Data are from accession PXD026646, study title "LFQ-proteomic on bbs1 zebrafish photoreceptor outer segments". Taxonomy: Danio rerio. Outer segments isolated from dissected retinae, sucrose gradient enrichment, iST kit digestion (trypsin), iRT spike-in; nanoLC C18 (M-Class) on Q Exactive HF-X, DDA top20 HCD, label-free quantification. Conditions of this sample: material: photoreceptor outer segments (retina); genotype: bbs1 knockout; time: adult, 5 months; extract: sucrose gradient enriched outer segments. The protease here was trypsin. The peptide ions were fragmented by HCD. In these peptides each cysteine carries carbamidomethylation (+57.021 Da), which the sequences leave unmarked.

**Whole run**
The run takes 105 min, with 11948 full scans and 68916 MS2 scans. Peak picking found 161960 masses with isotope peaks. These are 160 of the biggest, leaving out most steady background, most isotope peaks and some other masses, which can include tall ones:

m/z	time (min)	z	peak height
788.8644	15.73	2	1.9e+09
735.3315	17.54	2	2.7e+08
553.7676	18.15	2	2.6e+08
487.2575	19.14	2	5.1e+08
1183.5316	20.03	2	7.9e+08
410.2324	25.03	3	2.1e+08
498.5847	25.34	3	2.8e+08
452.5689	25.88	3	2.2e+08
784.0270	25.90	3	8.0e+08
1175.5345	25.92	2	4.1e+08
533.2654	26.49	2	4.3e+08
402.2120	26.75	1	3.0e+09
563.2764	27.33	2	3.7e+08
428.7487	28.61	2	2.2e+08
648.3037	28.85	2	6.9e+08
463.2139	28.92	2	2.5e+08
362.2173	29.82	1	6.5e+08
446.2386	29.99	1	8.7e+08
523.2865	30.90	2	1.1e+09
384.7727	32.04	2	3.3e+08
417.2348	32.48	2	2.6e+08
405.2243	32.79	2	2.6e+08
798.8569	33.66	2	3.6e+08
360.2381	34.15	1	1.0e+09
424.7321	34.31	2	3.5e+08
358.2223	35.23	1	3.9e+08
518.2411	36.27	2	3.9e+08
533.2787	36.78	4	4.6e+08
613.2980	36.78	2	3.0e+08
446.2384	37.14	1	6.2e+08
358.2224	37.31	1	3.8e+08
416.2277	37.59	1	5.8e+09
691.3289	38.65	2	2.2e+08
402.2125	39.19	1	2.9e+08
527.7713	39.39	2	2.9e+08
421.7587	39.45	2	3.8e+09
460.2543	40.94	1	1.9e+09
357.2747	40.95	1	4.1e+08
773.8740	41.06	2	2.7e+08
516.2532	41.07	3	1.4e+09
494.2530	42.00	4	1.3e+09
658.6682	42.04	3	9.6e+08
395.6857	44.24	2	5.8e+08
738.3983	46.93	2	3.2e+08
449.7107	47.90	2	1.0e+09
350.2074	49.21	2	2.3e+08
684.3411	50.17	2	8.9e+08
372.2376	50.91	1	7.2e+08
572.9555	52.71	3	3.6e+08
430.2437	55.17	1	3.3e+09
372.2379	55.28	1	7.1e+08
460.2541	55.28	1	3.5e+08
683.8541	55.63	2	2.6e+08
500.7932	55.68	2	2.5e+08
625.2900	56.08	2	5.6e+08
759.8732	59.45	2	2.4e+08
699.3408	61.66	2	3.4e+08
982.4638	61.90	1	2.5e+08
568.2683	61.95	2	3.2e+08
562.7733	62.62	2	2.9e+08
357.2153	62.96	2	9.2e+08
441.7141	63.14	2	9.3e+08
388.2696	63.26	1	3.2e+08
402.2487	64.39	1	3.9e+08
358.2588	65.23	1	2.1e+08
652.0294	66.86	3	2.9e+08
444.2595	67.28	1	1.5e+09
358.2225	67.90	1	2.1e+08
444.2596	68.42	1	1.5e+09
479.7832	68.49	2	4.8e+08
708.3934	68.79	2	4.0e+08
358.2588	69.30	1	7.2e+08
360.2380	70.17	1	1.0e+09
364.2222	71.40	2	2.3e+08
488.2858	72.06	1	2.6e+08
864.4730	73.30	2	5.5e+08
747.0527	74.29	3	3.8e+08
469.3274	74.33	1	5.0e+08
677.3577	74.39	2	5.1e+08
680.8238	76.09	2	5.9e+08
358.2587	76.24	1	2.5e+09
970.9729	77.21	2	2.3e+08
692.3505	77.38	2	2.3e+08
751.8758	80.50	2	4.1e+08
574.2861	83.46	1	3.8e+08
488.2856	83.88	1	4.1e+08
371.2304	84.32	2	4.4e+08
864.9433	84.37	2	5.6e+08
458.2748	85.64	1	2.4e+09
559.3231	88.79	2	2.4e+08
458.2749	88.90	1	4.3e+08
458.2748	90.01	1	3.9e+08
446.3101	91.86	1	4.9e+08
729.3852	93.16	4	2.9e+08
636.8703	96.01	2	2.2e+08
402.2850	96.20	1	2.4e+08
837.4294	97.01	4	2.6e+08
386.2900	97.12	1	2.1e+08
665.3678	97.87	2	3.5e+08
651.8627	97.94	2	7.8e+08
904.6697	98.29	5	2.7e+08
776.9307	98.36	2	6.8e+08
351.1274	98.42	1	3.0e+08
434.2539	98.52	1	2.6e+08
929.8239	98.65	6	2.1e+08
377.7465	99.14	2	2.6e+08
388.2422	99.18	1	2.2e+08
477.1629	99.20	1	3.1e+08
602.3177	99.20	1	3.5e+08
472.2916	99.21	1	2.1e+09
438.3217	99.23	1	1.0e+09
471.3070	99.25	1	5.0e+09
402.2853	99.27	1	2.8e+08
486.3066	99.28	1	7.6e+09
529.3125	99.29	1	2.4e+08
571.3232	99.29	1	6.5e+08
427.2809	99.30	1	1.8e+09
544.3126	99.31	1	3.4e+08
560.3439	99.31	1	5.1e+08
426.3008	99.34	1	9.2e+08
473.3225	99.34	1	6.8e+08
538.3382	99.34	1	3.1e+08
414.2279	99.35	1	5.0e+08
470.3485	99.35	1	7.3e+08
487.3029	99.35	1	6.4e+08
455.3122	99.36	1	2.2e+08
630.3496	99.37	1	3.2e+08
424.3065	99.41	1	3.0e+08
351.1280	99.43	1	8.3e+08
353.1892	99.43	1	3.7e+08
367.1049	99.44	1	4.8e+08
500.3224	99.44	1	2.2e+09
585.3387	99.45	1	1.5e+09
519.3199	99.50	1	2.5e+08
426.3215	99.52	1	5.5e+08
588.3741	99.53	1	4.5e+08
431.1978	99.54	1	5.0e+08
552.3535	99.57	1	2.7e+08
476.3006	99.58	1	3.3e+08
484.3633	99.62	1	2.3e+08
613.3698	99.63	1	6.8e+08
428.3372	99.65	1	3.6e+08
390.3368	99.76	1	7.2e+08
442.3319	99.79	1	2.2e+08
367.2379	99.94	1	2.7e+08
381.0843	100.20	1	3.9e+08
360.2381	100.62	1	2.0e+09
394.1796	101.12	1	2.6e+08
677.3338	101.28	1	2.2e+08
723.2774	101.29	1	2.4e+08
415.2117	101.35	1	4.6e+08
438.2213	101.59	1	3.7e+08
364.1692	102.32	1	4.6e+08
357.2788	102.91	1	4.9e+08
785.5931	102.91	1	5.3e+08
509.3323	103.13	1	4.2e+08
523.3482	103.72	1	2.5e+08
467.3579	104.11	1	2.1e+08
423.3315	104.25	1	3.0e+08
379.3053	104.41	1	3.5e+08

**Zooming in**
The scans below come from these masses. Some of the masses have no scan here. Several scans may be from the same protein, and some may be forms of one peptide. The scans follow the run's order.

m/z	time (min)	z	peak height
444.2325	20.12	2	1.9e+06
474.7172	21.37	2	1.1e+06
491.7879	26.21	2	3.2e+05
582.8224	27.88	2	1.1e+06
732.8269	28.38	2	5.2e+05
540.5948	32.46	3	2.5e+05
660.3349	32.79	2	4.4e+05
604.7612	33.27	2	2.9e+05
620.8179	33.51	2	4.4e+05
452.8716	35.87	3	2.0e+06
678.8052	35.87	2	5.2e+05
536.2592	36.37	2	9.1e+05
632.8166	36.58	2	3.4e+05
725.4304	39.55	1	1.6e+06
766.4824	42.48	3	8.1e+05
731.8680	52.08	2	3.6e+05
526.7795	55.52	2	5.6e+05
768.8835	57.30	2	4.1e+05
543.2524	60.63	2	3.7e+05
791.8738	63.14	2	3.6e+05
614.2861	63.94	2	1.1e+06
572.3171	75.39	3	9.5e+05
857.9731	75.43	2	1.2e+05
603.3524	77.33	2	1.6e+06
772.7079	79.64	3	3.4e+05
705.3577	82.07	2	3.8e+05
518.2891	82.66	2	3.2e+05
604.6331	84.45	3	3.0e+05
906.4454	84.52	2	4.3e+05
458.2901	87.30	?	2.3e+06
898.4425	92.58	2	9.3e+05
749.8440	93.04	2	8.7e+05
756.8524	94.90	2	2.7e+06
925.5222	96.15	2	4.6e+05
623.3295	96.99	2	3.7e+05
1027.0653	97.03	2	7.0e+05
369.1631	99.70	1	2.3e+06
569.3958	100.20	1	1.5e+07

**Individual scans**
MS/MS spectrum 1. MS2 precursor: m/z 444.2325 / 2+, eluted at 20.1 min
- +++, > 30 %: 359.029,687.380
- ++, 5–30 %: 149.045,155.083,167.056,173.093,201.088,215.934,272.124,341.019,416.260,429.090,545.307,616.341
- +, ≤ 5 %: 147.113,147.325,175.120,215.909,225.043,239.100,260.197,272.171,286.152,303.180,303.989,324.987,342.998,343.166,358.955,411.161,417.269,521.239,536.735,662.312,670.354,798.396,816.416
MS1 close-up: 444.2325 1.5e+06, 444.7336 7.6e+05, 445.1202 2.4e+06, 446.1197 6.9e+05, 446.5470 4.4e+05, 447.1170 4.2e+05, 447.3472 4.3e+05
Sequence: AEAAELQR [confident, 99%]
Peak assignments: a2 173.093; y1 175.120; b2 201.088; b3 272.124; y2-NH3 286.152; y2 303.180; b4 343.166; y3 416.260; y4 545.307; y5 616.341; y6-NH3 670.354; y6 687.380; y7 816.416

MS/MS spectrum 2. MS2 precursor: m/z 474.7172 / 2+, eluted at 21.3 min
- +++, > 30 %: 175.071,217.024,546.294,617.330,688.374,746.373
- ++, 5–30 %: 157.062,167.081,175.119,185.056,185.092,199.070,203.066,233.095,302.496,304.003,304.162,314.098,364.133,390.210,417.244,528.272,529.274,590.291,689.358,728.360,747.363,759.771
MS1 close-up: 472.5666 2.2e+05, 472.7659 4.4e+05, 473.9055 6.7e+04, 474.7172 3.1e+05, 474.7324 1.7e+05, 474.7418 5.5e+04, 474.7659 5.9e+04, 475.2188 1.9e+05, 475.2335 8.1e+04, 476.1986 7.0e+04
Sequence: DSEAELER [confident, 99%]
Peak assignments: a2 175.071; y1 175.119; b2-H2O 185.056; b2 203.066; y2 304.162; b3-H2O 314.098; y3 417.244; y4-H2O 528.272; y4 546.294; y5 617.330; y6-H2O 728.360; y6 746.373

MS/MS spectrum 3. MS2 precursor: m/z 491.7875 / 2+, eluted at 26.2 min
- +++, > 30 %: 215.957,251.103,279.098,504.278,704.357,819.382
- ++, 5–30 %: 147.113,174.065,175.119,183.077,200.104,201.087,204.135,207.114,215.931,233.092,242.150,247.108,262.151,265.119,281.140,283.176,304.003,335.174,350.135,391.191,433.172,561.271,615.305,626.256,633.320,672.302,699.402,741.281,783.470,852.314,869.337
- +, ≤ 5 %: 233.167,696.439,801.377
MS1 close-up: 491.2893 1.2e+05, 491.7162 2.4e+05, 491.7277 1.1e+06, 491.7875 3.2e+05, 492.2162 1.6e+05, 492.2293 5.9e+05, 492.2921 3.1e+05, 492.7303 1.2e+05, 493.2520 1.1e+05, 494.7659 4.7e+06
Sequence: AQSSLVLHK [probable, 90%]
Peak assignments: y1 147.113; b2-NH3 183.077; b2 200.104; y6 696.439; b7 699.402; y7 783.470
Probable co-eluting peptide: YDAELESR (2+, m/z 491.73): y1 175.119; y2 262.151; b2 279.098; b3 350.135; y3 391.191; y4 504.278; y5 633.320; y6 704.357; y7 819.382

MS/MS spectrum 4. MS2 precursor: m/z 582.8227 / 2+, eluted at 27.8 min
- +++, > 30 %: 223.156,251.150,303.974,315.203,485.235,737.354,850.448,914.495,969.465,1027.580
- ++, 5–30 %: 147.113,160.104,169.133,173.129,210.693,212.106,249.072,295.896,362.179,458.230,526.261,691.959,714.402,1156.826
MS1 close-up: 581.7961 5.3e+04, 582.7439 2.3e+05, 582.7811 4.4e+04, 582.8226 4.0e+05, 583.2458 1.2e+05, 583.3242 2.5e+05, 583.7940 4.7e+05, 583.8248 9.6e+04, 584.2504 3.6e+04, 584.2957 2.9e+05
Sequence: HLEATGQLPAK [confident, 99%]
Peak assignments: y1 147.113; a2 223.156; b2 251.150; y3 315.203; b3-H2O 362.179; b7 737.354; b8 850.448; y9 914.495; y10 1027.580

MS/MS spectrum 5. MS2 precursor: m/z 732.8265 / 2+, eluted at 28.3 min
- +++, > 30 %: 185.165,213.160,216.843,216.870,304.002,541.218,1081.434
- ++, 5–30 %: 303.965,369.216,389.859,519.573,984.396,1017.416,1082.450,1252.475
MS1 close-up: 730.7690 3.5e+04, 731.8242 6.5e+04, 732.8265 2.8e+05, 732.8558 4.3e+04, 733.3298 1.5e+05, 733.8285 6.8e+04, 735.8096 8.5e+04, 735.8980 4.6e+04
Sequence: VLGNPSNEDMNM[Oxidation]K [unlikely, 30%]; alternatively VLGNPSNEDM[Oxidation]NMK [unlikely, 30%]; alternatively something unlisted [possible, 40%]
The fragments leave the site open.
Peak assignments, taking the likeliest candidate: a2 185.165; b2 213.160; y9 2+ 541.218; y9 1081.434; y11 1252.475

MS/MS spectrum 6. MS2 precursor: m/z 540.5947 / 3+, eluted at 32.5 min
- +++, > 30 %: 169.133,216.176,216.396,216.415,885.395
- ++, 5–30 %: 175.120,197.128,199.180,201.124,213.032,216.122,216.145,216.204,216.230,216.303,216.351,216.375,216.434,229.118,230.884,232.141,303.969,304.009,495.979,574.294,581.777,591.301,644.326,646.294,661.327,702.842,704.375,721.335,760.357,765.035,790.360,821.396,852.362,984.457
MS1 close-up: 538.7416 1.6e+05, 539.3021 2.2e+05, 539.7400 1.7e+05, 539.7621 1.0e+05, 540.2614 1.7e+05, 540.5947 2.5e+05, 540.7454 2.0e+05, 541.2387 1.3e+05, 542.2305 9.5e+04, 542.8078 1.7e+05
Sequence: VDLESEREVAGSDGR isolated at M+1 [confident, 99%]
Peak assignments: y1 175.120; y2 232.141; y11 2+ 581.777; y12 2+ 646.294; y7 661.327; y13 2+ 702.842; y14 2+ 760.357

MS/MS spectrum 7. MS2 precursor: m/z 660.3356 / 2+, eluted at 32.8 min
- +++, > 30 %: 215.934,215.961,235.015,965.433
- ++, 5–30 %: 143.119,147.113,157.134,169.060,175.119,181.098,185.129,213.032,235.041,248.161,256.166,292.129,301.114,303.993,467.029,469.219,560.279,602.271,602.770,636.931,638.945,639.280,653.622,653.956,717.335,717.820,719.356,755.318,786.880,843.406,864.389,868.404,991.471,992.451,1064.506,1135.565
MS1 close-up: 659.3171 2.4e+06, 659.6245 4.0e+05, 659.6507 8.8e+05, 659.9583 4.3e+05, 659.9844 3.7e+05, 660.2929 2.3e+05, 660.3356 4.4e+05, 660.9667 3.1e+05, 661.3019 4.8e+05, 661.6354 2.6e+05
Sequence: LAAVTCNGVDATK [confident, 99%]
Peak assignments: y1 147.113; a2 157.134; b2 185.129; y2 248.161; b3 256.166; y8 864.389; y9 965.433; y10 1064.506

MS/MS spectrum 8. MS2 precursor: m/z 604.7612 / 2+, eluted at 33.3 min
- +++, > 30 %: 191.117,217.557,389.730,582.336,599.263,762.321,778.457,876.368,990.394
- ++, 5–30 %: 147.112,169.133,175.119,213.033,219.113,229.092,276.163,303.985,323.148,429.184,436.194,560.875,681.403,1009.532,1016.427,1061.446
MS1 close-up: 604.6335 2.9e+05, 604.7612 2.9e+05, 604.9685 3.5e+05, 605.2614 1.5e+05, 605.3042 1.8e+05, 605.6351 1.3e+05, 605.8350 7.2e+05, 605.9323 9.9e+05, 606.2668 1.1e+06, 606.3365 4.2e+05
Sequence: FANNYYCTR [confident, 99%]
Peak assignments: y1 175.119; a2 191.117; b2 219.113; internal-NN 229.092; y2 276.163; b4-H2O 429.184; y3 436.194; y4 599.263; y5 762.321; y6 876.368; y7 990.394; y8 1061.446

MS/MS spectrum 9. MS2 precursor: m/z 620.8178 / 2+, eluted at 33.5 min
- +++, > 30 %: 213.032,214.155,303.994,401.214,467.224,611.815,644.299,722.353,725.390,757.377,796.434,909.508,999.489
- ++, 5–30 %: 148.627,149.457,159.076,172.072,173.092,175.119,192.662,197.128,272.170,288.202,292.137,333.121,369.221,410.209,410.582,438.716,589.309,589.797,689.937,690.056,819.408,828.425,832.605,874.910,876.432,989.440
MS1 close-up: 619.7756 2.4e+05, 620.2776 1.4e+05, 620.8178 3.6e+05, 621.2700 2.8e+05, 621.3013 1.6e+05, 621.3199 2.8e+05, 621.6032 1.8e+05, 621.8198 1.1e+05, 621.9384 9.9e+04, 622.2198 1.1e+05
Sequence: QLGNAIQDPER [confident, 99%]
Peak assignments: internal-GN 172.072; y1 175.119; a2 214.155; y3 401.214; b5-NH3 467.224; precursor-H2O 2+ 611.815; y5 644.299; b7 725.390; y6 757.377; y7 828.425; y9 999.489

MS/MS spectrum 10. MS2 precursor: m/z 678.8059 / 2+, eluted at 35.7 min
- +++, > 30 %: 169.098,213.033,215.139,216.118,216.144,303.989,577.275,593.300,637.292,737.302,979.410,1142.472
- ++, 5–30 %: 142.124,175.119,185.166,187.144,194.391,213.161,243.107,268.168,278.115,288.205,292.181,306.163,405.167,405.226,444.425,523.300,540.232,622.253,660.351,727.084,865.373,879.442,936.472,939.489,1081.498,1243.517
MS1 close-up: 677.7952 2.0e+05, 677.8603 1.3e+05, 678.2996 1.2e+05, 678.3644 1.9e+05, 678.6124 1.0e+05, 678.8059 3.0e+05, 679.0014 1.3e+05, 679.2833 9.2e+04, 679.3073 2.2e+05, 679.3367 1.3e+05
Sequence: ITYNQCGDVMR [confident, 99%]
Peak assignments: y1 175.119; a2 187.144; b2 215.139; y2 306.163; y3 405.226; y5 577.275; y6 737.302; y7 865.373; y8 979.410; y9 1142.472; y10 1243.517

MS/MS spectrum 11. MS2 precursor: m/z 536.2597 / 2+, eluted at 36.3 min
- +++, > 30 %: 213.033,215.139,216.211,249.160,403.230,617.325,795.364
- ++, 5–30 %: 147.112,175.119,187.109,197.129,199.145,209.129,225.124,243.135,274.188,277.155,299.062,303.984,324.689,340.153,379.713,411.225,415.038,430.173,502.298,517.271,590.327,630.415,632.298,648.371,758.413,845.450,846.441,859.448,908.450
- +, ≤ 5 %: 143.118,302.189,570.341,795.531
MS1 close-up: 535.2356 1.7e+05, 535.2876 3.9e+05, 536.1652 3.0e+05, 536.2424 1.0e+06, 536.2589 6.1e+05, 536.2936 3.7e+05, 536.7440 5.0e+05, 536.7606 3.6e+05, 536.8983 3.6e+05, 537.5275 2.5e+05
Sequence: YIYDNVER [confident, 99%]
Peak assignments: y1 175.119; a2 249.160; b2 277.155; y3 403.230; y4 517.271; y5 632.298; y6 795.364; y7 908.450

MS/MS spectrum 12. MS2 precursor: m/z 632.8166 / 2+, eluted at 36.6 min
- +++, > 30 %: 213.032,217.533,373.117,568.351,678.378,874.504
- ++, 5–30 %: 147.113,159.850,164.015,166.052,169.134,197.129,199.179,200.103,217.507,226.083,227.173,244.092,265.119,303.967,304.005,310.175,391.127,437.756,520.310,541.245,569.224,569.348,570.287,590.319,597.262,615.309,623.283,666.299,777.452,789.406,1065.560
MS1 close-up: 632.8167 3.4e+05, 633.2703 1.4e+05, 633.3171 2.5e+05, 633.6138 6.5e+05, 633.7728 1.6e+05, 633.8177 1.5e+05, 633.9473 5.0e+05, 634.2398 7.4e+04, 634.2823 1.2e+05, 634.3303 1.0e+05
Sequence: ENM[Oxidation]PVGTPIYK [confident, 99%]
Peak assignments: y1 147.113; b2-H2O 226.083; b2 244.092; y2 310.175; b3-H2O 373.117; b3 391.127; y8 2+ 437.756; y4 520.310; y6 678.378; y7 777.452; y8 874.504

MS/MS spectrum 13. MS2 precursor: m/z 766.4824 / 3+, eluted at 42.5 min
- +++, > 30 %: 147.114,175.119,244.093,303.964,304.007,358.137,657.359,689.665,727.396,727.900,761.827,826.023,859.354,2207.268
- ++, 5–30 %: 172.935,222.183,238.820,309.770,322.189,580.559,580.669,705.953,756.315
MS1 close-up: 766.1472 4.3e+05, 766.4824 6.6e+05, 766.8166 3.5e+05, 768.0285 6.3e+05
Sequence: not identified

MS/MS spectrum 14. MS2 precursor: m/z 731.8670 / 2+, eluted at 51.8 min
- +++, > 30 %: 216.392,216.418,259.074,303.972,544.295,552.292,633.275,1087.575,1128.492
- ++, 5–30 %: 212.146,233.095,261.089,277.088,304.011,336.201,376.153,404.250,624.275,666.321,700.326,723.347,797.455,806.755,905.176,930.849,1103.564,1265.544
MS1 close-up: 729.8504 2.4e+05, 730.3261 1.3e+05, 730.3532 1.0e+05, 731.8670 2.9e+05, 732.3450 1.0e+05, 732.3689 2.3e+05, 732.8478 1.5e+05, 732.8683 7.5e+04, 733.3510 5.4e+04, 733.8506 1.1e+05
Sequence: EM[Oxidation]VPPTVIMSSQK [possible, 60%]; alternatively something unlisted [possible, 40%]
Peak assignments: b2-H2O 259.074; b2 277.088; b3 376.153; y10 2+ 544.295; precursor-NH3 2+ 723.347; y10 1087.575

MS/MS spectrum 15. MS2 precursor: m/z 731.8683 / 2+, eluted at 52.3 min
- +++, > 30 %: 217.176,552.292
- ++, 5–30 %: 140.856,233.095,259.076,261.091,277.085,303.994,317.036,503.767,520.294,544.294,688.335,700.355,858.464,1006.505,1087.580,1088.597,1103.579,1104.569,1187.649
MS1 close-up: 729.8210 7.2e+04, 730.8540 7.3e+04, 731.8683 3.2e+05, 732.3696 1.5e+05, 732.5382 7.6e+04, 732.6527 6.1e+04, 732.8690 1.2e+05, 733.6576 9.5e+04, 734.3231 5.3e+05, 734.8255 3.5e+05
Sequence: EMVPPTVIM[Oxidation]SSQK [likely, 80%]; alternatively EM[Oxidation]VPPTVIMSSQK [unlikely, 10%]
The fragments leave the site open.
Peak assignments, taking the likeliest candidate: a2 233.095; b2 261.091; y9 2+ 503.767; y10-CH4SO 2+ 520.294; y10 2+ 552.292; y10 1103.579

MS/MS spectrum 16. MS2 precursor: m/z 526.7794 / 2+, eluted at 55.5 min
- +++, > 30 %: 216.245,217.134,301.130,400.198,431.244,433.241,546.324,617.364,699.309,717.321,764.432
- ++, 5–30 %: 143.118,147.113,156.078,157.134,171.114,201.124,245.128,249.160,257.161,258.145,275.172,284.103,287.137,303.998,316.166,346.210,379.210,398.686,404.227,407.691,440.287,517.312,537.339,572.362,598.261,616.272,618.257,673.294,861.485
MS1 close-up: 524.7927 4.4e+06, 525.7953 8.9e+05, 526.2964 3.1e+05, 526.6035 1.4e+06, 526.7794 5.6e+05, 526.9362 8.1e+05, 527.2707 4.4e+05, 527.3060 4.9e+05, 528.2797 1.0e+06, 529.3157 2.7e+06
Sequence: no reliable match

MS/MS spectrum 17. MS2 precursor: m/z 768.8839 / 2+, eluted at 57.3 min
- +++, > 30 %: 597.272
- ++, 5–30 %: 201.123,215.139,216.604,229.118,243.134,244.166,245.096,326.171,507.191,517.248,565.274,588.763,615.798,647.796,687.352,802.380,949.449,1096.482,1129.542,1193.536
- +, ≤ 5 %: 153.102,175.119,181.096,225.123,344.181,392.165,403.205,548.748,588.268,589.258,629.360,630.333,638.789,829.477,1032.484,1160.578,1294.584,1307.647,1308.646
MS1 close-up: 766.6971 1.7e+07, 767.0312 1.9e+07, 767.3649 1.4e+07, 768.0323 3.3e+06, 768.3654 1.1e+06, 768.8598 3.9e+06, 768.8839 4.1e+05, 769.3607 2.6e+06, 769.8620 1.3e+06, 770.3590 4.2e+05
Sequence: VEFSDETVGTNIPK isolated at M+1 [probable, 85%]; alternatively something unlisted [unlikely, 15%]
Peak assignments: a2 201.123; b2 229.118; y2 244.166; y6 629.360; y8 829.477; y11 1160.578; y12 1307.647; y12 M+1 1308.646

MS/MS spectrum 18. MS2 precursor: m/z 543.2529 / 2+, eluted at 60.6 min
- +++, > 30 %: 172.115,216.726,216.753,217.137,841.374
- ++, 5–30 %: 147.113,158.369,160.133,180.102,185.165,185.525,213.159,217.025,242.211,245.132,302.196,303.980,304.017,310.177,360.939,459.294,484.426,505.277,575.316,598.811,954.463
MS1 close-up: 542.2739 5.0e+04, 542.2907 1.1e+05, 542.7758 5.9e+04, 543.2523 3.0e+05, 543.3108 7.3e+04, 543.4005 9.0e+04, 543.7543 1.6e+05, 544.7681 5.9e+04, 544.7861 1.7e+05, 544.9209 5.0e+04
Sequence: MISWEEYK [confident, 98%]
Peak assignments: y1 147.113; a2 217.137; b2 245.132; y2 310.177; y6 841.374; y7 954.463

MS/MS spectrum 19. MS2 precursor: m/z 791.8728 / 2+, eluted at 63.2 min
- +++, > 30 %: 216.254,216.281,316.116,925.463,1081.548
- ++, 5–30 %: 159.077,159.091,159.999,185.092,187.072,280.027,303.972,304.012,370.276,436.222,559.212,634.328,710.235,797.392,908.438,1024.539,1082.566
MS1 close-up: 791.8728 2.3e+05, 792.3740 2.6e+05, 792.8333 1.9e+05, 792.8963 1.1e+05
Sequence: ADEWGVQYVETSAK [probable, 90%]
Peak assignments: a2 159.077; immonium W 159.091; b2 187.072; b3 316.116; b5 559.212; y11 2+ 634.328; y7 797.392; y8-NH3 908.438; y8 925.463; y9 1024.539; y10 1081.548

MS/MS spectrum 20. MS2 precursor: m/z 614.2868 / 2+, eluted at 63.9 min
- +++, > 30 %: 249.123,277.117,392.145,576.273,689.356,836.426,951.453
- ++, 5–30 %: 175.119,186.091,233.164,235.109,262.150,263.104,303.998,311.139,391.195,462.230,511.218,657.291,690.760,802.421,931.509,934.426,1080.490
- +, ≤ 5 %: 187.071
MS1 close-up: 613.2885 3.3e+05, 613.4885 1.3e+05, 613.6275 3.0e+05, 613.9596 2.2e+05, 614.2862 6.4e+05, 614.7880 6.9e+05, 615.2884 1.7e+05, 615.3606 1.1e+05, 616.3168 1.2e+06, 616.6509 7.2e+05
Sequence: FEDFLNAESR [confident, 99%]
Peak assignments: y1 175.119; internal-DF-CO 235.109; a2 249.123; y2 262.150; internal-DF 263.104; b2 277.117; y3 391.195; b3 392.145; y4 462.230; y5 576.273; y6 689.356; y7 836.426; y8-NH3 934.426; y8 951.453; y9 1080.490

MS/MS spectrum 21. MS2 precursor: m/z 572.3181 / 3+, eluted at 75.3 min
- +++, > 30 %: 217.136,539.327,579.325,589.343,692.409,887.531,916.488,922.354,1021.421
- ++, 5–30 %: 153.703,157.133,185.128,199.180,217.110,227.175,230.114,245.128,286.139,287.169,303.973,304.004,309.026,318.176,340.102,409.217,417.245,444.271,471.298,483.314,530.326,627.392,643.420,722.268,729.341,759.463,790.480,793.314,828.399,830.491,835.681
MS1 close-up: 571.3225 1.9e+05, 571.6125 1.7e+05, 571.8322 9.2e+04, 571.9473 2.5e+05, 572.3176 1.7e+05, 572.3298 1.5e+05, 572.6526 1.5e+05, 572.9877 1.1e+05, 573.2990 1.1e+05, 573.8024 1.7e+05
Sequence: VKEEENVPFLLVGNK [confident, 99%]
Peak assignments: y3 318.176; y4 417.245; y8 2+ 444.271; internal-PFLL 471.298; y5 530.326; y6 643.420; b6 729.341; y7 790.480; b7 828.399; y8 887.531
Probable co-eluting peptide: YGRDDDAEVLGISFR (3+, m/z 571.61): y3 409.217; y5 579.325; y6 692.409; b6 722.268; b7 793.314; b8 922.354; b9 1021.421

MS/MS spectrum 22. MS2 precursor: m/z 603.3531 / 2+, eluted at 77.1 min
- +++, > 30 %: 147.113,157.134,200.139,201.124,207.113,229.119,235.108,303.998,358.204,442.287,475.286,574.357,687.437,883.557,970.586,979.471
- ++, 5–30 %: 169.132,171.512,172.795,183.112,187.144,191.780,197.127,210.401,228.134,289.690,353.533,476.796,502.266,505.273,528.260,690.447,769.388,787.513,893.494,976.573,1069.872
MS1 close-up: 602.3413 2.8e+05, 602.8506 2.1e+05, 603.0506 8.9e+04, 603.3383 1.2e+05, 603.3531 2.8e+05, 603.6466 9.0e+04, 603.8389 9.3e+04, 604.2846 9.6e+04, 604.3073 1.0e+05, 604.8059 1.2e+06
Sequence: SFSPVLVGSALK isolated at M+1 [confident, 99%]
Peak assignments: y1 147.113; a2 207.113; b2 235.108; y9 2+ 442.287; y5 475.286; y10-H2O 2+ 476.796; y6 574.357; y7 687.437; y9 883.557; y10 970.586

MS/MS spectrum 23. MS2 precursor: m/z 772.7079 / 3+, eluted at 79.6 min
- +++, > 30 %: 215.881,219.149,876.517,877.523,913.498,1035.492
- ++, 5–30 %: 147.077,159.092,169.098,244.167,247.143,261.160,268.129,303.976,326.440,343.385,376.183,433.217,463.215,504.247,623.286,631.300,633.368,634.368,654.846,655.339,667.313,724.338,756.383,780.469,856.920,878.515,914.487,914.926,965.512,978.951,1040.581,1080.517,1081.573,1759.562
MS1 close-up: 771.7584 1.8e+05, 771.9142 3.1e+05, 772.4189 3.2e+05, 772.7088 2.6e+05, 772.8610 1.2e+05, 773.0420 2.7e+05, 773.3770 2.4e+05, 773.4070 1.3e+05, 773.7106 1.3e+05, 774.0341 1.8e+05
Sequence: FVLEDGAHHMVDSNEISFIR [probable, 90%]
Peak assignments: a2 219.149; b2 247.143; b12-H2O 2+ 667.313; y15 2+ 856.920; y8 965.512; y17 2+ 978.951; y18 2+ 1035.492; y9 1080.517

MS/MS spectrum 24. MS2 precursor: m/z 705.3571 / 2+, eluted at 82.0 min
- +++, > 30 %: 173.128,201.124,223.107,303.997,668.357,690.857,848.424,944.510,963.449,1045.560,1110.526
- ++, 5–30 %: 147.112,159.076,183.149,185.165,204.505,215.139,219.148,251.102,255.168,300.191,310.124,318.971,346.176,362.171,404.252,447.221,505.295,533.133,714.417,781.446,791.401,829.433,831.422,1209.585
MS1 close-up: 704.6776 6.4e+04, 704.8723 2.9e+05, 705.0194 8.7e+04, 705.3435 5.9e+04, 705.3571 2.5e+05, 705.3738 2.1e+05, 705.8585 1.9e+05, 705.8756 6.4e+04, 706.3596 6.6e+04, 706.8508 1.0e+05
Sequence: SIVFDGPFGESVR [probable, 90%]
Peak assignments: a2 173.128; b2 201.124; b3 300.191; internal-VFD 362.171; y7 791.401; y8 848.424; y9 963.449; y10 1110.526; y11 1209.585

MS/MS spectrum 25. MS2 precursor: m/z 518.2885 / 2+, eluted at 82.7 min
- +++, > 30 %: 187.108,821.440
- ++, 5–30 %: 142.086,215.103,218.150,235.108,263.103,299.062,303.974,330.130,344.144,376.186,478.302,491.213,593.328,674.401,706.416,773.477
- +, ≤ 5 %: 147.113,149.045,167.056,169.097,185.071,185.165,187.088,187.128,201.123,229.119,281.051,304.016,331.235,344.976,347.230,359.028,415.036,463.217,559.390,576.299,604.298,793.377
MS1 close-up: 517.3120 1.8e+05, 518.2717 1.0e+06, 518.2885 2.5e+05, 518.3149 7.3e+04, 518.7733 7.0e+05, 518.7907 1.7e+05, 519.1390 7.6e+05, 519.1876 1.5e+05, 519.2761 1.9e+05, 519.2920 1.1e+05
Sequence: DFVDVISIK [likely, 70%]; alternatively something unlisted [unlikely, 30%]
Peak assignments: y1 147.113; a2 235.108; b2 263.103; y3 347.230; y5 559.390; y6 674.401; y7 773.477
Probable co-eluting peptide: DVDLDFLAK (2+, m/z 518.27): b2 215.103; y2 218.150; b3 330.130; y3 331.235; y4 478.302; y5 593.328; y6 706.416; y7 821.440

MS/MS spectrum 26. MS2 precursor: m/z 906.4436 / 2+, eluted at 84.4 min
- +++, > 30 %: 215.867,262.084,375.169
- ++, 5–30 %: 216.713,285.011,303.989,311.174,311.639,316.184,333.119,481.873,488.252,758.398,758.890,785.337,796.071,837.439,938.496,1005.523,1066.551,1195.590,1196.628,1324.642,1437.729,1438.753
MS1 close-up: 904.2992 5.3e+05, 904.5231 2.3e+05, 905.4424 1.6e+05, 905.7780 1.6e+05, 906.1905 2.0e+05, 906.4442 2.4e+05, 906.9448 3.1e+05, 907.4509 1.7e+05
Sequence: NM[Oxidation]LLEEGATGLYDTIR [probable, 90%]
Peak assignments: b2 262.084; b3 375.169; b4 488.252; b7-H2O 785.337; y7 837.439; y8 938.496; y10 1066.551; y11 1195.590; y12 1324.642; y13 1437.729

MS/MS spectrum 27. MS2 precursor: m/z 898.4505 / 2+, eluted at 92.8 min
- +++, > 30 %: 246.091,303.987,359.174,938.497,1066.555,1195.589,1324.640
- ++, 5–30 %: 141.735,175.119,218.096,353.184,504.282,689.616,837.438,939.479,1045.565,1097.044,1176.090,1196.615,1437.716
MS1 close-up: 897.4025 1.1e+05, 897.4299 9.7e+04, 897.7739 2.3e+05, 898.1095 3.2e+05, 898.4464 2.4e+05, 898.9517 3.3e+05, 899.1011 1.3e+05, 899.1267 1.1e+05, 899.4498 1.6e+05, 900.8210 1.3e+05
Compared with scan 26, this peptide measures about 15.99 Da lighter. Shared peaks include scan 26's y7, y8, y10, y11, y12 and y13. Moved by the same mass: scan 26's b2 to 246.091, b3 to 359.174.
Sequence: NMLLEEGATGLYDTIR [confident, 99%]
Peak assignments: y1 175.119; a2 218.096; b2 246.091; b3 359.174; y4 504.282; y7 837.438; y8 938.497; y10 1066.555; y11 1195.589; y12 1324.640; y13 1437.716

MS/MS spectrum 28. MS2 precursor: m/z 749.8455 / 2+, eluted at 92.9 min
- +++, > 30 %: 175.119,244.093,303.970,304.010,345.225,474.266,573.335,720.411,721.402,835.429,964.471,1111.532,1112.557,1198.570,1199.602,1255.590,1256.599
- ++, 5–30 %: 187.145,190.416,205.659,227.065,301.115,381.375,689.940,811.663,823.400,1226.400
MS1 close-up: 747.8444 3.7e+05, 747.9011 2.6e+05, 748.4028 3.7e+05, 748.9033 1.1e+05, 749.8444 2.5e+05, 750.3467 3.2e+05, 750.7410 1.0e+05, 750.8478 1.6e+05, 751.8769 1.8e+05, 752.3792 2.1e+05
Sequence: DQGSFEDFVEGLR [confident, 99%]
Peak assignments: y1 175.119; b2-NH3 227.065; b2 244.093; b3 301.115; y3 345.225; y4 474.266; y5 573.335; y6 720.411; y7 835.429; y8 964.471; y9 1111.532; y10 1198.570; y11 1255.590; y11 M+1 1256.599

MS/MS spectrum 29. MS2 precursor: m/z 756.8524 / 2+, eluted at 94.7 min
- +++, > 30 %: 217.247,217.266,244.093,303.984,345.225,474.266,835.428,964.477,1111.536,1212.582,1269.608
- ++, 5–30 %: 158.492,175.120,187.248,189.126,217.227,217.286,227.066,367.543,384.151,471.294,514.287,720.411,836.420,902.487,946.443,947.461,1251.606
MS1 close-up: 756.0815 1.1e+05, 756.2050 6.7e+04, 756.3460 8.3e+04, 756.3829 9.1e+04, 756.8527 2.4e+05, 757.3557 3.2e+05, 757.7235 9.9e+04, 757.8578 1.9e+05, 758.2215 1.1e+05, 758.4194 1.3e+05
Sequence: DQGTFEDFVEGLR [confident, 99%]
Peak assignments: y1 175.120; b2-NH3 227.066; b2 244.093; y3 345.225; b4-H2O 384.151; y4 474.266; y6 720.411; y7 835.428; y8-NH3 947.461; y8 964.477; y9 1111.536; y10 1212.582; y11-H2O 1251.606; y11 1269.608

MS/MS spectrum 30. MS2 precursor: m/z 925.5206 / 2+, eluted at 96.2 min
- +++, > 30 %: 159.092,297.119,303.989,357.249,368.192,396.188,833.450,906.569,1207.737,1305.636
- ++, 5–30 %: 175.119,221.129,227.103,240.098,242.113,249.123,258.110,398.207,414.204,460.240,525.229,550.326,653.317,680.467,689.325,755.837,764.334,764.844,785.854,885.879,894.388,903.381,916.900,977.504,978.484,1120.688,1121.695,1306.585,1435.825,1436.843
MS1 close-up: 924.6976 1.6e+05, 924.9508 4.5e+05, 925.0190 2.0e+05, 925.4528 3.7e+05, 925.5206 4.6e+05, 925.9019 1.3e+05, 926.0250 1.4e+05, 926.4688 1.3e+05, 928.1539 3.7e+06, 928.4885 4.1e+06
Sequence: EQGVEVSTLPEPLLPLK isolated at M+1 [probable, 90%]
Peak assignments: b2-H2O 240.098; b2 258.110; b3-H2O 297.119; y3 357.249; b4-H2O 396.188; b4 414.204; b5-H2O 525.229; internal-PEPLL 550.326; y6 680.467; y8 906.569; y10 1120.688; y10 M+1 1121.695; y11 1207.737; y13 1435.825

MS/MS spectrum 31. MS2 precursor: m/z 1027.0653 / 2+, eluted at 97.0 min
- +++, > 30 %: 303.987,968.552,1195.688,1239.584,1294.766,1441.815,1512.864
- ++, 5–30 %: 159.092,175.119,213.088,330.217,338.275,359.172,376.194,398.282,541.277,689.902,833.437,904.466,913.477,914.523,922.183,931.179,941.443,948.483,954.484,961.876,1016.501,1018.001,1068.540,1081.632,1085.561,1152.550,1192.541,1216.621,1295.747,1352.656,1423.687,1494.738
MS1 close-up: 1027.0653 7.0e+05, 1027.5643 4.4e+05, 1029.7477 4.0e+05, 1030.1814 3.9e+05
Sequence: LNQNAAFVNIPIGLEGNLR [probable, 90%]
Peak assignments: y1 175.119; b5 541.277; b9-H2O 954.484; y9 968.552; b10-NH3 1068.540; y10 1081.632; b10 1085.561; y11 1195.688; y12 1294.766; y13 1441.815; y14 1512.864

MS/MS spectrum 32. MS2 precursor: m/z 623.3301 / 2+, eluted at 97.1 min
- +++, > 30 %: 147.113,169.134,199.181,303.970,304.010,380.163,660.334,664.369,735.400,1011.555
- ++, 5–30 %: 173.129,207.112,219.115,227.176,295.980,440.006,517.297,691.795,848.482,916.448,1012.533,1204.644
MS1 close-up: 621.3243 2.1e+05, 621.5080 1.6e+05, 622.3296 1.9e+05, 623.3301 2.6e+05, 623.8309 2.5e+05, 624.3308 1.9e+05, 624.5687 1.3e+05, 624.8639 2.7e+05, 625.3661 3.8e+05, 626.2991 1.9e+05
Sequence: FSYLAFIEGAK [confident, 99%]
Peak assignments: y1 147.113; a2 207.112; internal-AF 219.115; b3-H2O 380.163; y5 517.297; y6 664.369; y7 735.400; y8 848.482; y9 1011.555

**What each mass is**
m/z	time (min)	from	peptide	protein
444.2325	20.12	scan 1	AEAAELQR	timm8b
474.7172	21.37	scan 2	DSEAELER	septin15
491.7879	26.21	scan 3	AQSSLVLHK	a variant or close relative of ralba
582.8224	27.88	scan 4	HLEATGQLPAK	gfm1
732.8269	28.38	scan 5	VLGNPSNEDMNM[Oxidation]K (only a guess)	a variant or close relative of wu:fa98e09, if the peptide is right
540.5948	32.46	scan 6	VDLESEREVAGSDGR isolated at M+1	rap2c
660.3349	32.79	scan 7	LAAVTCNGVDATK	septin15
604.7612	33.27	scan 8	FANNYYCTR	ndufa7
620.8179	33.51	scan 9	QLGNAIQDPER	slc18a3a
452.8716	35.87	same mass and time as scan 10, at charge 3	ITYNQCGDVMR	wu:fa98e09
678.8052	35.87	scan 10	ITYNQCGDVMR	wu:fa98e09
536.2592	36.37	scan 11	YIYDNVER	calua
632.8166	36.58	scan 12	ENM[Oxidation]PVGTPIYK	slc18a3a
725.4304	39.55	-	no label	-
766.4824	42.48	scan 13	no label	-
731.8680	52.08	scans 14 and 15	EMVPPTVIM[Oxidation]SSQK (site uncertain)	ndufa7
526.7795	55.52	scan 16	no label	-
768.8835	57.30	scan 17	VEFSDETVGTNIPK isolated at M+1	gfm1
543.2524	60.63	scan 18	MISWEEYK	calua
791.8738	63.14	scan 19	ADEWGVQYVETSAK	a variant or close relative of ralba
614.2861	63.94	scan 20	FEDFLNAESR	septin15
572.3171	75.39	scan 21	VKEEENVPFLLVGNK	a variant or close relative of ralba
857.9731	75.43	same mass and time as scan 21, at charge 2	VKEEENVPFLLVGNK	a variant or close relative of ralba
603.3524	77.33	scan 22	SFSPVLVGSALK isolated at M+1	gfm1
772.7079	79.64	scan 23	FVLEDGAHHMVDSNEISFIR	gfm1
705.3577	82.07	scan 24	SIVFDGPFGESVR	gfm1
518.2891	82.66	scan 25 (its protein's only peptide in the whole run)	DFVDVISIK (uncertain)	stard5, if the peptide is right (rests on one peptide)
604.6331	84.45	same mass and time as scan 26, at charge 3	NM[Oxidation]LLEEGATGLYDTIR	slc18a3a
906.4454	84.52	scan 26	NM[Oxidation]LLEEGATGLYDTIR	slc18a3a
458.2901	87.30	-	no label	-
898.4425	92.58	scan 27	NMLLEEGATGLYDTIR	slc18a3a
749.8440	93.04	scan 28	DQGSFEDFVEGLR	a variant or close relative of wu:fa98e09
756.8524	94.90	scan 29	DQGTFEDFVEGLR	wu:fa98e09
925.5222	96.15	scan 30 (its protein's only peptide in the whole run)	EQGVEVSTLPEPLLPLK isolated at M+1	mrps34 (rests on one peptide)
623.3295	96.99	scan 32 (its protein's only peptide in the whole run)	FSYLAFIEGAK	ptpn1 (rests on one peptide)
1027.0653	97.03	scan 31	LNQNAAFVNIPIGLEGNLR	gfm1
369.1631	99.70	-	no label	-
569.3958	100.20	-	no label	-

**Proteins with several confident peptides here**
- Scans 2, 7 and 20: 3 peptides of Septin (septin15, A0A8M9PMV4). These scans cover residues 163-172, 343-355 and 403-410 of its 468 residues.
- Scans 3, 19 and 21: 3 peptides of small monomeric GTPase (ralba, Q6DC92) or of its close relatives.
- Scans 4, 17, 22, 23, 24 and 31: 6 peptides of Elongation factor G, mitochondrial (gfm1, Q08BB1). These scans cover residues 189-207, 217-229, 286-297, 561-574, 603-622 and 729-739 of its 745 residues.
- Scans 8 and 15: 2 peptides of NADH dehydrogenase [ubiquinone] 1 alpha subcomplex subunit 7 (ndufa7, Q6DGM9). These scans cover residues 49-57 and 62-74 of its 104 residues. Scan 14 may belong here too.
- Scans 9, 12, 26 and 27: 3 peptides of Probable vesicular acetylcholine transporter-A (slc18a3a, Q08C75). These scans cover residues 26-36, 245-255 and 454-469 of its 513 residues.
- Scans 10, 28 and 29: 3 peptides of Uncharacterized protein isoform X1 (wu:fa98e09, A0A8M9PKL9) or of its close relatives. Scan 5 may belong here too.
- Scans 11 and 18: 2 peptides of Calumenin-A (calua, Q6IQP3). These scans cover residues 104-111 and 123-130 of its 315 residues.